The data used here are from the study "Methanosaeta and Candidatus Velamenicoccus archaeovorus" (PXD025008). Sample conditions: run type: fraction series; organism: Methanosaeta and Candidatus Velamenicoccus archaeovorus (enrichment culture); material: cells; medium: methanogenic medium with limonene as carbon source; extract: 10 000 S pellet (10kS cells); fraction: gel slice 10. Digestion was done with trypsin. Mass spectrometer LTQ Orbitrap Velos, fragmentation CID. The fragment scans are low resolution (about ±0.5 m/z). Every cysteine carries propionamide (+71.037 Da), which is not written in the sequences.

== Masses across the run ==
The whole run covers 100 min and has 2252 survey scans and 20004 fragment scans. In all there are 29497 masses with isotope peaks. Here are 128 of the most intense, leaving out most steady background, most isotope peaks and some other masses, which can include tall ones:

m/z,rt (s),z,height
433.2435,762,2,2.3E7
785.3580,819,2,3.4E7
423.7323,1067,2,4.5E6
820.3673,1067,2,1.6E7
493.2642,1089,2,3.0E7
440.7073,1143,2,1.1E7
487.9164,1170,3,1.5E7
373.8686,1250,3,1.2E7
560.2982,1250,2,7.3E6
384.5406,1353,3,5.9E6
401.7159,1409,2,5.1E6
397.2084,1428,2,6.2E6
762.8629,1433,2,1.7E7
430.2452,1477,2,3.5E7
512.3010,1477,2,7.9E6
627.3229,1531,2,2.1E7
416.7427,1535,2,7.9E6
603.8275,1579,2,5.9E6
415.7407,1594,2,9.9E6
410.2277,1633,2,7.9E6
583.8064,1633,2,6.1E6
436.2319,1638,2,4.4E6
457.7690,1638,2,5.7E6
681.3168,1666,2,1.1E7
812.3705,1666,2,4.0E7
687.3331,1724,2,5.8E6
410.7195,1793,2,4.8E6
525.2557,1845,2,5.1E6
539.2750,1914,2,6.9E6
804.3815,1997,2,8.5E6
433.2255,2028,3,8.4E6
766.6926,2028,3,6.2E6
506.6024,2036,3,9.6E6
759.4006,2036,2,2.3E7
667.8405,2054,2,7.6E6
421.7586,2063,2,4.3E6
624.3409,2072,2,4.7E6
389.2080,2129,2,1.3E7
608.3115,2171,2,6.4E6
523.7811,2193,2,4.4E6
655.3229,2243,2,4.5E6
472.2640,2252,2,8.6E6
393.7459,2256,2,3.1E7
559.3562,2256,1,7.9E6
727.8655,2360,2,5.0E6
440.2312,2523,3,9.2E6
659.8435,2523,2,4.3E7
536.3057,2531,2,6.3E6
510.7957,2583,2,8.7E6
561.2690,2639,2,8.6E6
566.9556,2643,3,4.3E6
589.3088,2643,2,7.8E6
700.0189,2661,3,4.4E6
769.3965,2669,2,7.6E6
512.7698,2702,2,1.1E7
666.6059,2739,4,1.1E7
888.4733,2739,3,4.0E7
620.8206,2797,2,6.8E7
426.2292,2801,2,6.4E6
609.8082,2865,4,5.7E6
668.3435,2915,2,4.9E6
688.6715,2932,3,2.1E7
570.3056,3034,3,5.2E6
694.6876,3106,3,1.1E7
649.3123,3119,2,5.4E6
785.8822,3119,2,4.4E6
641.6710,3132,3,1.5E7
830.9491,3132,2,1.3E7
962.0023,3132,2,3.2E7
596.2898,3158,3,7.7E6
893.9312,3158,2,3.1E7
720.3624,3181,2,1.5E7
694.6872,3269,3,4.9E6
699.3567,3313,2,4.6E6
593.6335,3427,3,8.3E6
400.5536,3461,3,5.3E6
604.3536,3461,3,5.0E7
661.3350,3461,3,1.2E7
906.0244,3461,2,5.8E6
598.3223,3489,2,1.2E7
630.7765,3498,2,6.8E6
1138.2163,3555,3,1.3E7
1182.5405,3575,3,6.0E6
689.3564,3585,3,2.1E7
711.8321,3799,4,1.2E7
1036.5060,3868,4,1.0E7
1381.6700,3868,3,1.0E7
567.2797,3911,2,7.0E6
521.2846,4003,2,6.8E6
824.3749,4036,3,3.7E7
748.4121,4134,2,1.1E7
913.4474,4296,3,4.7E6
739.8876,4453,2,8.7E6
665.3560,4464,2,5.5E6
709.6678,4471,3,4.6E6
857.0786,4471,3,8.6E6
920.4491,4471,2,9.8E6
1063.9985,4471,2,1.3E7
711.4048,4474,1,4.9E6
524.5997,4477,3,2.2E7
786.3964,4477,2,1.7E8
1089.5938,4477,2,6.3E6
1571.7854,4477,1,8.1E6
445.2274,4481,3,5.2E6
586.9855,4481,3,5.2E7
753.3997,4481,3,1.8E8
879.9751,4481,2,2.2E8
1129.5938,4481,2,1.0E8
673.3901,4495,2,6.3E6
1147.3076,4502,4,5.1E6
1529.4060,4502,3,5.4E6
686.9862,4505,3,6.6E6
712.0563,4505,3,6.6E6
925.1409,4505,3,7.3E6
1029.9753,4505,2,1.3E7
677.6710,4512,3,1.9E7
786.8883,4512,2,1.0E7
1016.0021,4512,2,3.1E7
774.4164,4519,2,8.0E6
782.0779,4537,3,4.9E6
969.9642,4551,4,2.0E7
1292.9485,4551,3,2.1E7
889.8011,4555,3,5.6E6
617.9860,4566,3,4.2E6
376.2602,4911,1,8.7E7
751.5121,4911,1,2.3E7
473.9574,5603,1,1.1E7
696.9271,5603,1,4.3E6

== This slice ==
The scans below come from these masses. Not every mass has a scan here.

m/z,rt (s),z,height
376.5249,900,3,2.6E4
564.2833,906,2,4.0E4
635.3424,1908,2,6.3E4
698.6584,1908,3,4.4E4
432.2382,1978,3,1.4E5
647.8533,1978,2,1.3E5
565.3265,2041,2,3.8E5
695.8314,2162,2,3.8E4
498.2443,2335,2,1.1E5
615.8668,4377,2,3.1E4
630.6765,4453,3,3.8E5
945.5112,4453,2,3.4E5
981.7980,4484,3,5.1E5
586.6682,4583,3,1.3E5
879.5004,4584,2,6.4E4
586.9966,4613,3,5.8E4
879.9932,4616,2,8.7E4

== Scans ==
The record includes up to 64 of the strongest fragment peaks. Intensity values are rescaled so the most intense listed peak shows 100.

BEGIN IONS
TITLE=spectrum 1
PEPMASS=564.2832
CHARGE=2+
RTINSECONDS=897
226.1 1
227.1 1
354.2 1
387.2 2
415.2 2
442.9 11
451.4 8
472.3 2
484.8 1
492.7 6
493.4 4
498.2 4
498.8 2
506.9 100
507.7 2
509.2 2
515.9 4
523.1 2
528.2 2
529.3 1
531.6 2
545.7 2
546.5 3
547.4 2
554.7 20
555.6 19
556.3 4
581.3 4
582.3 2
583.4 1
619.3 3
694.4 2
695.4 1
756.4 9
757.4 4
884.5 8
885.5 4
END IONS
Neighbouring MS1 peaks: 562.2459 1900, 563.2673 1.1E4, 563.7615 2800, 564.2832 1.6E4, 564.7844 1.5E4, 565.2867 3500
Possible peptides:
- RSEVFHQQP (secure)
Identified fragments: 506.9 b8^2+, 442.9 y7^2+ or b7^2+, 756.4 b6, 884.5 y7 or b7, 757.4 b6 isotope, 619.3 b5

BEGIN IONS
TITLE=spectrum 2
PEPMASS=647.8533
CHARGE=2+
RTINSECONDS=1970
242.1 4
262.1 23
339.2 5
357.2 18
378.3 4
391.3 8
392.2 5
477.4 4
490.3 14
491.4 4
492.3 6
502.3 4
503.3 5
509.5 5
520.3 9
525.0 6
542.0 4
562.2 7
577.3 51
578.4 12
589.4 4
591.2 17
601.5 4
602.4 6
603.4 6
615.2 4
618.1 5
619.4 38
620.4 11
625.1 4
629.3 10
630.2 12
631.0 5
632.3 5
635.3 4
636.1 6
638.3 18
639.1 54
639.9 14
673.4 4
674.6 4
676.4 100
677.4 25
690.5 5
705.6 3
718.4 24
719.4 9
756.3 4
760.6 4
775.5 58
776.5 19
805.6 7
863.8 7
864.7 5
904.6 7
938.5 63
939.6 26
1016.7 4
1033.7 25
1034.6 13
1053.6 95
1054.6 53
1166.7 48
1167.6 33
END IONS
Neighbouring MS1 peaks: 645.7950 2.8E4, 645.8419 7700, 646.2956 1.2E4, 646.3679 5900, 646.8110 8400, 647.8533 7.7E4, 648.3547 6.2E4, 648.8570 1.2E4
Possible peptides:
- KIDYVVSVESR (secure)
Identified fragments: 676.4 y6, 1053.6 y9, 938.5 y8, 775.5 y7, 639.1 prec-H2O^2+, 1054.6 y9 isotope, 577.3 y5, 1166.7 y10, 619.4 b5, 1167.6 y10 isotope, 939.6 y8 isotope, 677.4 y6 isotope, 1033.7 b9, 718.4 b6, 262.1 y2, 776.5 y7 isotope, 357.2 b3, 490.3 y4, 1034.6 b9 isotope, 578.4 y5 isotope, 620.4 b5 isotope, 520.3 b4, 719.4 b6 isotope, 391.3 y3, 904.6 b8, 805.6 b7, 602.4 b5-NH3, 492.3 a4, 339.2 b3-H2O, 503.3 b4-NH3, 690.5 a6, 601.5 b5-H2O, 502.3 b4-H2O, 491.4 y4 isotope, 242.1 b2, 1016.7 b9-NH3

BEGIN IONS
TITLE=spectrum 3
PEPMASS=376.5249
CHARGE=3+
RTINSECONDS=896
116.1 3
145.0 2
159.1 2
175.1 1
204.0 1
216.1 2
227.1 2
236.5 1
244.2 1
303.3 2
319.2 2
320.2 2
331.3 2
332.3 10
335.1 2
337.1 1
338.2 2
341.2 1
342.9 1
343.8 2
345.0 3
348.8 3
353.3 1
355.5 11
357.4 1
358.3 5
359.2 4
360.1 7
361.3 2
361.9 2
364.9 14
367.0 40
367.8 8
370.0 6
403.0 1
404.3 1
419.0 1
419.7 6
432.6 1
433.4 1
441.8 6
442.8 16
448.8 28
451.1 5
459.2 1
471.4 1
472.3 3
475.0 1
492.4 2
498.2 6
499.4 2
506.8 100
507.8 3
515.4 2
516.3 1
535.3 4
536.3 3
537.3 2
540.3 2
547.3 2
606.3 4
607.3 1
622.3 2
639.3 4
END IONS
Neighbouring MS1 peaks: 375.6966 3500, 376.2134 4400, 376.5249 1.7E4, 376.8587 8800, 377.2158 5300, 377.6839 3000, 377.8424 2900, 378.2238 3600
Possible peptides:
- RSEVFHQQP (favoured)
Identified fragments: 506.8 b8^2+, 442.8 y7^2+ or b7^2+, 332.3 b8-H2O^3+, 472.3 b4, 116.1 y1

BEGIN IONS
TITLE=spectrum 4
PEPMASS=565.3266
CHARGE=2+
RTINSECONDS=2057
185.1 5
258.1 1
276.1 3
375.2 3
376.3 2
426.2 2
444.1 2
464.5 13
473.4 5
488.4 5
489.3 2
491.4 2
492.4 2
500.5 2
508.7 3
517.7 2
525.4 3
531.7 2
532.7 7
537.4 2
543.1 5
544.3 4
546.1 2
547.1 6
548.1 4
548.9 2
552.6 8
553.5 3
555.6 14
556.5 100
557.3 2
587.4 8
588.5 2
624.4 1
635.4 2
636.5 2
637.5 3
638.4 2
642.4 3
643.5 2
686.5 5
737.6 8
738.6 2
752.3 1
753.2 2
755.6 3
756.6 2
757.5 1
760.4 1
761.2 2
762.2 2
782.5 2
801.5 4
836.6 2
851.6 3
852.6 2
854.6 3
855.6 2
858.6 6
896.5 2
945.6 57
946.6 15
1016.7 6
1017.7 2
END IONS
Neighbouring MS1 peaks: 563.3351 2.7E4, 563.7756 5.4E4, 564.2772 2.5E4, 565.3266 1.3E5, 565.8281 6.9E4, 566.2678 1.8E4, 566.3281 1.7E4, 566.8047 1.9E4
Possible peptides:
- IASGDVVLVEK (secure)
Identified fragments: 556.5 prec-H2O^2+, 945.6 y9, 946.6 y9 isotope, 464.5 y9-H2O^2+, 587.4 y5, 737.6 b8-H2O, 1016.7 y10, 858.6 y8, 185.1 b2, 686.5 y6, 488.4 y4, 473.4 y9^2+, 801.5 y7, 276.1 y2, 642.4 b7, 375.2 y3, 854.6 b9, 755.6 b8, 525.4 b6-H2O, 738.6 b8-H2O isotope, 444.1 b5, 855.6 b9 isotope, 588.5 y5 isotope, 1017.7 y10 isotope, 489.3 y4 isotope

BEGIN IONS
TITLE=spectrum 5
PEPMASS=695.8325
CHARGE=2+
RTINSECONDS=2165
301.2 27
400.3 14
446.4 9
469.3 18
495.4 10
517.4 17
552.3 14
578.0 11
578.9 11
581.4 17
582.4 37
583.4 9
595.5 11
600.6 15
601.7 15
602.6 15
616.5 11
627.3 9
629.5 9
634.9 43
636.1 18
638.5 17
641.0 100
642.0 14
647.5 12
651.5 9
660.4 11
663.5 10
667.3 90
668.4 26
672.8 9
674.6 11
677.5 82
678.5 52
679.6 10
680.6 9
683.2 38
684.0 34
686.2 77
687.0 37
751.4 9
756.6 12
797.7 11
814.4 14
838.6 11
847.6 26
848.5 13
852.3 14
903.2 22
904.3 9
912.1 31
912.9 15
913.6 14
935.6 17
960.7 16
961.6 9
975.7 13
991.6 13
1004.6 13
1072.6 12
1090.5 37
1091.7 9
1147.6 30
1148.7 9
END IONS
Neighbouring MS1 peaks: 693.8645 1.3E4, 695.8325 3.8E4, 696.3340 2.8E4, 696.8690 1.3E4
Possible peptides: no peptide assigned

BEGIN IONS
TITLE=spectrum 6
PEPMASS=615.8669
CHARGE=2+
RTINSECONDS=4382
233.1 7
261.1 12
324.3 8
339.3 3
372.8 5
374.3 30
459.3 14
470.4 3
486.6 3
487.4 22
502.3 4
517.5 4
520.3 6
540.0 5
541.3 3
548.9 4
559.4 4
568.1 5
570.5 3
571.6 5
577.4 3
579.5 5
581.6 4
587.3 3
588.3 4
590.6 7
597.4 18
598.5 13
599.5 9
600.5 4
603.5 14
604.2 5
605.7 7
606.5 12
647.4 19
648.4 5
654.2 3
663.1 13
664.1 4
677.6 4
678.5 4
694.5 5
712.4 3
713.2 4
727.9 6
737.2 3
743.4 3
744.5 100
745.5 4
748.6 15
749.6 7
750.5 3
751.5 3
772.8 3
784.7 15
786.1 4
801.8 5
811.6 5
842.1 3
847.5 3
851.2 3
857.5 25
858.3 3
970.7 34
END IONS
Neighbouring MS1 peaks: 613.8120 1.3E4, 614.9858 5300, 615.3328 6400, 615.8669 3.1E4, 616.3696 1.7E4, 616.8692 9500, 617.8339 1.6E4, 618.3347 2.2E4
Possible peptides:
- IFIIPIEMVR (probable)
Identified fragments: 744.5 y6, 970.7 y8, 374.3 b3, 857.5 y7, 487.4 b4, 647.4 y5, 459.3 a4, 261.1 b2, 648.4 y5 isotope, 745.5 y6 isotope, 559.4 y9^2+, 858.3 y7 isotope

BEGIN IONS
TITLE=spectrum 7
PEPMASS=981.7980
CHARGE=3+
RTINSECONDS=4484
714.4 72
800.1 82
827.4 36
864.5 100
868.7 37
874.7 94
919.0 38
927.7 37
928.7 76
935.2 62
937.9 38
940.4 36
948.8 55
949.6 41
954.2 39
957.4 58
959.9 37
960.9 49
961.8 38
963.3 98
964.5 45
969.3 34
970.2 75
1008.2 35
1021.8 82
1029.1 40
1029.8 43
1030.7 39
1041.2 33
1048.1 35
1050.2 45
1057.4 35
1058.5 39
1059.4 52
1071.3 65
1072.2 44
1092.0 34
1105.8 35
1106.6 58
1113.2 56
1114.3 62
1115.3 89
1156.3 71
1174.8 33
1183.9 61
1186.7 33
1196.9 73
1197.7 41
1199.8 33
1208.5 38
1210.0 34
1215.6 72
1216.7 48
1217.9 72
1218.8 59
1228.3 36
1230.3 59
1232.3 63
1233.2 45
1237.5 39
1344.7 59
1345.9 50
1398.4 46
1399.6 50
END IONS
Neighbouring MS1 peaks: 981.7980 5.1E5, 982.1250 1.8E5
Possible peptides:
- DTRN[Deamidated]NLQEAAAGENLEWTTLYADFAK as its M+1 isotope (outside chance)
- DTRNN[Deamidated]LQEAAAGENLEWTTLYADFAK as its M+1 isotope (outside chance)
- DTRNNLQEAAAGEN[Deamidated]LEWTTLYADFAK as its M+1 isotope (outside chance)
Identified fragments, assuming the first: 864.5 b16^2+, 800.1 b15^2+, 928.7 y8, 1215.6 y10, 714.4 y6, 1232.3 b22^2+, 1344.7 y11, 957.4 b17^2+, 1345.9 y11 isotope, 1216.7 y10 isotope, 1058.5 b19^2+, 1228.3 y22^2+, 827.4 y7, 1008.2 b18^2+

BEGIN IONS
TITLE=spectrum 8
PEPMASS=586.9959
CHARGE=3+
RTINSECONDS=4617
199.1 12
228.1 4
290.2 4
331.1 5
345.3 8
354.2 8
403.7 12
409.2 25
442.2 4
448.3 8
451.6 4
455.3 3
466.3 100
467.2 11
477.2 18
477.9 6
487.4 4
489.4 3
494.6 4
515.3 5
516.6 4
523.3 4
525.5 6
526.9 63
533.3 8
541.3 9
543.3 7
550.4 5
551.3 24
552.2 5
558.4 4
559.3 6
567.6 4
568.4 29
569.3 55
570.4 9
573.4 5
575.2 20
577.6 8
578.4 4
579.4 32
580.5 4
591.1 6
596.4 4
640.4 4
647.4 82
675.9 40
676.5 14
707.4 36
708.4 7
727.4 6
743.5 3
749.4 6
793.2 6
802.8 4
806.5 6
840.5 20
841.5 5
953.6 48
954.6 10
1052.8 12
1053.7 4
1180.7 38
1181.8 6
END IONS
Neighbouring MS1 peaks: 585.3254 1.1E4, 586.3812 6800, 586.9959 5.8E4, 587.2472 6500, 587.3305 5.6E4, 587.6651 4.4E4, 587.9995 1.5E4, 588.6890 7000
Possible peptides:
- VN[Deamidated]GGLVGEILVQLGFSR (probable)
Identified fragments: 466.3 y4, 647.4 b13^2+, 526.9 b11^2+, 953.6 b10, 675.9 b14^2+, 1180.7 b12, 707.4 y6, 579.4 y5, 409.2 y3, 840.5 b9, 477.2 b10^2+, 1052.8 b11, 403.7 y7^2+, 467.2 y4 isotope, 954.6 b10 isotope, 541.3 b6, 354.2 y6^2+, 448.3 y4-H2O, 708.4 y6 isotope, 806.5 y7, 1181.8 b12 isotope, 727.4 b8, 841.5 b9 isotope, 442.2 b5, 290.2 y5^2+, 1053.7 b11 isotope, 523.3 b6-H2O, 580.5 y5 isotope

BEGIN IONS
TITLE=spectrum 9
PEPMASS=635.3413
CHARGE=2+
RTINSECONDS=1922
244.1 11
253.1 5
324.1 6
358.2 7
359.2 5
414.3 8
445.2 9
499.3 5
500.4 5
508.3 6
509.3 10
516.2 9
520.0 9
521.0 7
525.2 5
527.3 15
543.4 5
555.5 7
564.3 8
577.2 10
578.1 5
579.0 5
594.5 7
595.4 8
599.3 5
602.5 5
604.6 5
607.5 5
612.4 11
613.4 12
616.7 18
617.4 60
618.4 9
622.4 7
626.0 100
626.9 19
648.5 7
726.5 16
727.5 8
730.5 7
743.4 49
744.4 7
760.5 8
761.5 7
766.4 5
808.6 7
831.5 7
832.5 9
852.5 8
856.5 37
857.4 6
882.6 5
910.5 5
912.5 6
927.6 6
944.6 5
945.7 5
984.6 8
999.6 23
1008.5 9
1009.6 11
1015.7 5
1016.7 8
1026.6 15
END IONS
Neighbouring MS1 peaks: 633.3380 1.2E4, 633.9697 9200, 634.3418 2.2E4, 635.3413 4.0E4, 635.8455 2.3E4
Possible peptides:
- IGDGALINASNPK (secure)
Identified fragments: 626.0 prec-H2O^2+, 743.4 y7, 856.5 y8, 726.5 a8 or y7-NH3, 527.3 b6, 1026.6 b11, 613.4 y6-NH3, 1009.6 b11-NH3, 244.1 y2, 509.3 b6-H2O, 516.2 y5, 1008.5 b11-H2O, 445.2 y4, 984.6 y10, 414.3 b5, 622.4 b7-H2O, 358.2 y3, 744.4 y7 isotope, 857.4 y8 isotope, 927.6 y9, 912.5 b10, 910.5 y9-NH3

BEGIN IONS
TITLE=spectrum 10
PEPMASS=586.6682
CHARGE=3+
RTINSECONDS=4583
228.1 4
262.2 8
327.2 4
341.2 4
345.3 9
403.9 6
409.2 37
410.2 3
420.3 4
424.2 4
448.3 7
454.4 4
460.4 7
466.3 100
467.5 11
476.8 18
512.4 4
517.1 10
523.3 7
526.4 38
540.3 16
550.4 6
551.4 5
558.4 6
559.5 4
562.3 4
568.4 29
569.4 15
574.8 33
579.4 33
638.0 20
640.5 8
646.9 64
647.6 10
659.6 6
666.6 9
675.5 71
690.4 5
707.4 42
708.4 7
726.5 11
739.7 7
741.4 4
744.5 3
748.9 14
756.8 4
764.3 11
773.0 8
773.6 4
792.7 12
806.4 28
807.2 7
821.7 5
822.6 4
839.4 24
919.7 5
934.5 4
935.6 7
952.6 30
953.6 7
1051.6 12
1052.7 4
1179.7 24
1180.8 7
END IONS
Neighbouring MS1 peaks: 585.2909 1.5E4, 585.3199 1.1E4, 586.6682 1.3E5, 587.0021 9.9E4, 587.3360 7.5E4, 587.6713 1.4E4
Relative to scan 8, this peptide measures about 0.98 Da lighter. Recurring here: that scan's b10^2+, b14^2+, y3, y4, y5, y6, y7 and y7^2+.
Possible peptides:
- VNGGLVGEILVQLGFSR (secure)
Identified fragments: 466.3 y4, 675.5 b14^2+, 646.9 b13^2+, 707.4 y6, 526.4 b11^2+, 409.2 y3, 579.4 y5, 952.6 b10, 806.4 y7, 1179.7 b12, 839.4 b9, 638.0 b13-H2O^2+, 476.8 b10^2+, 540.3 b6, 748.9 b15^2+, 792.7 b16^2+, 1051.6 b11, 726.5 b8, 666.6 b14-H2O^2+, 773.0 y15^2+, 262.2 y2, 523.3 b6-NH3, 460.4 y8^2+, 953.6 b10 isotope, 1180.8 b12 isotope, 807.2 y7 isotope, 403.9 y7^2+, 659.6 y12^2+, 919.7 y8, 690.4 y6-NH3, 420.3 b9^2+, 424.2 b5-NH3, 512.4 a6, 562.3 y5-NH3, 934.5 b10-H2O, 1052.7 b11 isotope, 744.5 y14^2+, 410.2 y3 isotope

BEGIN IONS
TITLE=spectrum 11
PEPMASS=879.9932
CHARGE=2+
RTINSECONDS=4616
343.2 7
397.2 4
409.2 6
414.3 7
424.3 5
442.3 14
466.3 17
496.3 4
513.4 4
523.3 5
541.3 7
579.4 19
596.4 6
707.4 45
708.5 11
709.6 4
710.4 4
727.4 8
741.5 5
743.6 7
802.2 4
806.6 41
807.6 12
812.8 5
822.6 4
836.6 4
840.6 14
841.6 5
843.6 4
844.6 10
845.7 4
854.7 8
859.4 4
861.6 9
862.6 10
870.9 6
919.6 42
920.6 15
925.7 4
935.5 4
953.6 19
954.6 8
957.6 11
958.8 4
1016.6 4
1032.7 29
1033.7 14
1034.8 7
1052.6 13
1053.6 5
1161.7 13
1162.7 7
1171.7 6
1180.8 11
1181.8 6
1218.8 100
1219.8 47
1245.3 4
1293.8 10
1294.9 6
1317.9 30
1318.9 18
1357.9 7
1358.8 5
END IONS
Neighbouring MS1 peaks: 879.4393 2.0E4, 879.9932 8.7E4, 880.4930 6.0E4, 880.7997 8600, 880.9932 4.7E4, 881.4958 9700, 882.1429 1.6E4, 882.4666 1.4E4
The same neutral mass as scan 8, at another charge and at about the same time. Recurring here: that scan's b10, b11, b12, y3, y4, y5, y6 and y7.
Possible peptides:
- VN[Deamidated]GGLVGEILVQLGFSR (probable)
Identified fragments: 1218.8 y11, 1219.8 y11 isotope, 707.4 y6, 919.6 y8, 806.6 y7, 1317.9 y12, 1032.7 y9, 953.6 b10, 579.4 y5, 1318.9 y12 isotope, 466.3 y4, 920.6 y8 isotope, 840.6 b9, 442.3 b5, 1033.7 y9 isotope, 1161.7 y10, 1052.6 b11, 807.6 y7 isotope, 1180.8 b12, 708.5 y6 isotope, 1293.8 b13, 727.4 b8, 954.6 b10 isotope, 541.3 b6, 414.3 a5, 1181.8 b12 isotope, 409.2 y3, 1294.9 b13 isotope, 1053.6 b11 isotope, 841.6 b9 isotope, 424.3 b5-H2O, 513.4 a6, 710.4 b8-NH3, 822.6 b9-H2O, 925.7 a10

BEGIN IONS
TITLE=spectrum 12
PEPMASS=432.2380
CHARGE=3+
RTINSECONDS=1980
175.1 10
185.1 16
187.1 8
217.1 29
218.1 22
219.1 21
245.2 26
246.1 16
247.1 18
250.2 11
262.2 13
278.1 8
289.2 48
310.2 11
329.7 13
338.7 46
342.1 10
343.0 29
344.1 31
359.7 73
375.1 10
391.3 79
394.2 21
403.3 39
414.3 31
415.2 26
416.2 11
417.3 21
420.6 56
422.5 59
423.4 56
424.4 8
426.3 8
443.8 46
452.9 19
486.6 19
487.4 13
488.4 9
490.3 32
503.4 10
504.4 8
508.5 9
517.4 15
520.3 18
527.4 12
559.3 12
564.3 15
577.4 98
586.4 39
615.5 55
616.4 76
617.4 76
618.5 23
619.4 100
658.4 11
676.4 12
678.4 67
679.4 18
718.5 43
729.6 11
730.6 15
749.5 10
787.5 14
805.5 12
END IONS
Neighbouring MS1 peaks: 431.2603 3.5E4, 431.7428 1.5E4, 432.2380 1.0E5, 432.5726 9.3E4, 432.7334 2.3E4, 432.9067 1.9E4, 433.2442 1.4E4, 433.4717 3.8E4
Same neutral mass as scan 2, in a different charge state and at about the same time. The peaks in common include scan 2's b5, b6, b7, y2, y3, y4, y5 and y6.
Possible peptides:
- KIDYVVSVESR (secure)
Identified fragments: 619.4 b5, 577.4 y5, 391.3 y3, 359.7 b6^2+, 289.2 y5^2+, 338.7 y6^2+, 718.5 b6, 403.3 b7^2+, 490.3 y4, 245.2 y2-NH3, 452.9 b8^2+, 520.3 b4, 517.4 b9^2+, 787.5 b7-H2O, 262.2 y2, 676.4 y6, 805.5 b7, 527.4 y9^2+, 310.2 b5^2+, 175.1 y1, 508.5 b9-H2O^2+, 426.3 prec-H2O^3+

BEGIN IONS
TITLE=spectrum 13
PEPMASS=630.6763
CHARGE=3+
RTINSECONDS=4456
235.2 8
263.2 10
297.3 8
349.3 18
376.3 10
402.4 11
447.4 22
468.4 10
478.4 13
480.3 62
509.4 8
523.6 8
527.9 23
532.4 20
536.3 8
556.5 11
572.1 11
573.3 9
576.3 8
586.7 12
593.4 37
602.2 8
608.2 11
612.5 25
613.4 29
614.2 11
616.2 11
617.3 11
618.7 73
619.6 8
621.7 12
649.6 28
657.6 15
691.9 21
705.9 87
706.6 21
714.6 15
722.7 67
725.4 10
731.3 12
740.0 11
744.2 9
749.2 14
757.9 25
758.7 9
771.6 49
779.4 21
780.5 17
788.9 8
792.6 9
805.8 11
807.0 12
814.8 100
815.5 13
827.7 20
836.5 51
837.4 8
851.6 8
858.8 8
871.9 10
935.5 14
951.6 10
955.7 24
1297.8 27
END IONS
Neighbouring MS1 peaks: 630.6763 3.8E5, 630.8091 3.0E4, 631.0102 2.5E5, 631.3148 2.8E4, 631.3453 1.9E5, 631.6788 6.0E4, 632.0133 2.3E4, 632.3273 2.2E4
Possible peptides:
- YVLAPLGLQVGDAIMSSR (secure)
Identified fragments: 814.8 y16^2+, 705.9 b14^2+, 722.7 y14^2+, 480.3 y4, 836.5 y8, 771.6 b15^2+, 593.4 y5, 649.6 b13^2+, 1297.8 b13, 757.9 y15^2+, 955.7 b9, 527.9 b10^2+, 447.4 b4, 779.4 y7, 827.7 b8, 532.4 y10^2+, 349.3 y3, 714.6 b7, 657.6 b6, 935.5 y9, 478.4 b9^2+, 556.5 b11^2+, 263.2 b2, 468.4 y9^2+, 376.3 b3, 297.3 y5^2+, 523.6 y10-H2O^2+, 858.8 b17^2+, 837.4 y8 isotope, 235.2 a2, 576.3 y5-NH3

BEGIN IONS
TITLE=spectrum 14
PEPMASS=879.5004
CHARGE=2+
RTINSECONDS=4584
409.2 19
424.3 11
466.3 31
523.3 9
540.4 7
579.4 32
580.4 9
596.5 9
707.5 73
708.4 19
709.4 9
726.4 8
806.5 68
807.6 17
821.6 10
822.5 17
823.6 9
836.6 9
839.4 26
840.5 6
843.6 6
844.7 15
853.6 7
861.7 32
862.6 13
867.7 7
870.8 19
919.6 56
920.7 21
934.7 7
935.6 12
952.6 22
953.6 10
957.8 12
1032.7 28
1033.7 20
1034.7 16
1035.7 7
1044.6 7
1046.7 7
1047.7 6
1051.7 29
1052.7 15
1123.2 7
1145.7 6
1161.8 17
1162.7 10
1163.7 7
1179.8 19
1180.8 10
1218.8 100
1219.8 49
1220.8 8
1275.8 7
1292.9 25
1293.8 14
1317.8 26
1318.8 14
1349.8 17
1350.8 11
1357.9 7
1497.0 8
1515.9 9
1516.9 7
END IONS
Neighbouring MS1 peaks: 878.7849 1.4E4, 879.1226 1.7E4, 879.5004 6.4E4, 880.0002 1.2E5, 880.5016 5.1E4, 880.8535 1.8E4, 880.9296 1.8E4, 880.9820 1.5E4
The same neutral mass as scan 10, at another charge and at about the same time. Recurring here: scan 10's b11, b12, y3, y4, y5, y6, y7 and y8.
Possible peptides:
- VNGGLVGEILVQLGFSR (secure)
Identified fragments: 1218.8 y11, 707.5 y6, 806.5 y7, 919.6 y8, 1219.8 y11 isotope, 579.4 y5, 466.3 y4, 1051.7 b11, 1032.7 y9, 1317.8 y12, 839.4 b9, 1292.9 b13, 952.6 b10, 920.7 y8 isotope, 870.8 prec-H2O^2+, 409.2 y3, 1179.8 b12, 822.5 b9-NH3, 807.6 y7 isotope, 1161.8 y10 or b12-H2O, 1349.8 b14, 1052.7 b11 isotope, 1293.8 b13 isotope, 1318.8 y12 isotope, 935.6 b10-NH3, 1350.8 b14 isotope, 424.3 b5-NH3, 1180.8 b12 isotope, 953.6 b10 isotope, 823.6 b9-NH3 isotope, 523.3 b6-NH3, 726.4 b8, 1497.0 b15, 934.7 b10-H2O, 540.4 b6, 1275.8 b13-NH3, 840.5 b9 isotope

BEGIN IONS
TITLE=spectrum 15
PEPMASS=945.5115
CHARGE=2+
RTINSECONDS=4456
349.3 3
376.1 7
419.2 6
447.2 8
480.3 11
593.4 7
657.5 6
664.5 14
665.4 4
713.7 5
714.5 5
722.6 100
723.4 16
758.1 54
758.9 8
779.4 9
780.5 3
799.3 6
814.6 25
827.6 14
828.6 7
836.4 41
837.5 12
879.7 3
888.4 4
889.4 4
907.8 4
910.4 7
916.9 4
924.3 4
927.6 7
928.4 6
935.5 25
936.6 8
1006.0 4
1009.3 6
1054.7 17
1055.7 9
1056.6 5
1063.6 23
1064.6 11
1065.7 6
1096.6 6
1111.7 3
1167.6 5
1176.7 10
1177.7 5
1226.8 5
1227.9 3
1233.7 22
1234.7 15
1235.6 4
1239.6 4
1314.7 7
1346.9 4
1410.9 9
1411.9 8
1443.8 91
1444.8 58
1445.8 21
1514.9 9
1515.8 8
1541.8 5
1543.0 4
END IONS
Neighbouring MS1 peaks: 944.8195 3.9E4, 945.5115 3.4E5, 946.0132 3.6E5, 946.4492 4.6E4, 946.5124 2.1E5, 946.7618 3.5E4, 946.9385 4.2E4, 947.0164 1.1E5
Same neutral mass as scan 13, in a different charge state and at about the same time. Shared peaks include scan 13's y4, y5, y7, y8, y9, y14^2+, y15^2+ and y16^2+.
Possible peptides:
- YVLAPLGLQVGDAIMSSR (secure)
Identified fragments: 722.6 y14^2+, 1443.8 y14, 1444.8 y14 isotope, 758.1 y15^2+, 836.4 y8, 814.6 y16^2+, 935.5 y9, 1063.6 y10, 1233.7 y12, 1054.7 b10, 1234.7 y12 isotope, 827.6 b8, 664.5 y6, 837.5 y8 isotope, 1064.6 y10 isotope, 480.3 y4, 1176.7 y11, 1410.9 b14, 779.4 y7, 1055.7 b10 isotope, 1514.9 y15, 447.2 b4, 1515.8 y15 isotope, 1411.9 b14 isotope, 828.6 b8 isotope, 593.4 y5, 657.5 b6, 419.2 a4, 714.5 b7, 1226.8 b12, 1541.8 b15, 1177.7 y11 isotope, 665.4 y6 isotope, 1346.9 y13, 349.3 y3, 1111.7 b11, 780.5 y7 isotope, 1227.9 b12 isotope

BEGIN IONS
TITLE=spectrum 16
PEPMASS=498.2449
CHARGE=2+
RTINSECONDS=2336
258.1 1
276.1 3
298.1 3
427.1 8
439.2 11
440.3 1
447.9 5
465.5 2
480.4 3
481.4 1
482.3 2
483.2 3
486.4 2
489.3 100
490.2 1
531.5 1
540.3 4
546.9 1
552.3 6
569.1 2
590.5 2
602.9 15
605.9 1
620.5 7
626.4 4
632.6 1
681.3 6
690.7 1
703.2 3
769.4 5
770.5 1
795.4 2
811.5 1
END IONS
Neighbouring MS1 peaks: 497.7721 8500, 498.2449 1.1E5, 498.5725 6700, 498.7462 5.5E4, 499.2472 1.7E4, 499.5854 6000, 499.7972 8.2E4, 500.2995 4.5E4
Possible peptides:
- QWELYEK (probable)
Identified fragments: 489.3 prec-H2O^2+, 439.2 y3, 427.1 b3-NH3, 552.3 y4, 681.3 y5, 540.3 b4-NH3, 298.1 b2-NH3, 703.2 b5-NH3, 276.1 y2, 440.3 y3 isotope

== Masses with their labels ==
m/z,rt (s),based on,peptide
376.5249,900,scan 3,RSEVFHQQP (uncertain)
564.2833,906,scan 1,RSEVFHQQP
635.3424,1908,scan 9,IGDGALINASNPK
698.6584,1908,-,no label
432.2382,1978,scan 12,KIDYVVSVESR
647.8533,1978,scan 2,KIDYVVSVESR
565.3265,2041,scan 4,IASGDVVLVEK
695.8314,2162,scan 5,no label
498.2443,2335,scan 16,QWELYEK
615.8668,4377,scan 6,IFIIPIEMVR
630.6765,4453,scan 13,YVLAPLGLQVGDAIMSSR
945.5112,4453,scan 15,YVLAPLGLQVGDAIMSSR
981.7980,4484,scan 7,DTRN[Deamidated]NLQEAAAGENLEWTTLYADFAK as its M+1 isotope (only a guess)
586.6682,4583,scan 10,VNGGLVGEILVQLGFSR
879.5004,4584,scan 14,VNGGLVGEILVQLGFSR
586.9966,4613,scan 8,VN[Deamidated]GGLVGEILVQLGFSR
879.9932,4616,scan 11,VN[Deamidated]GGLVGEILVQLGFSR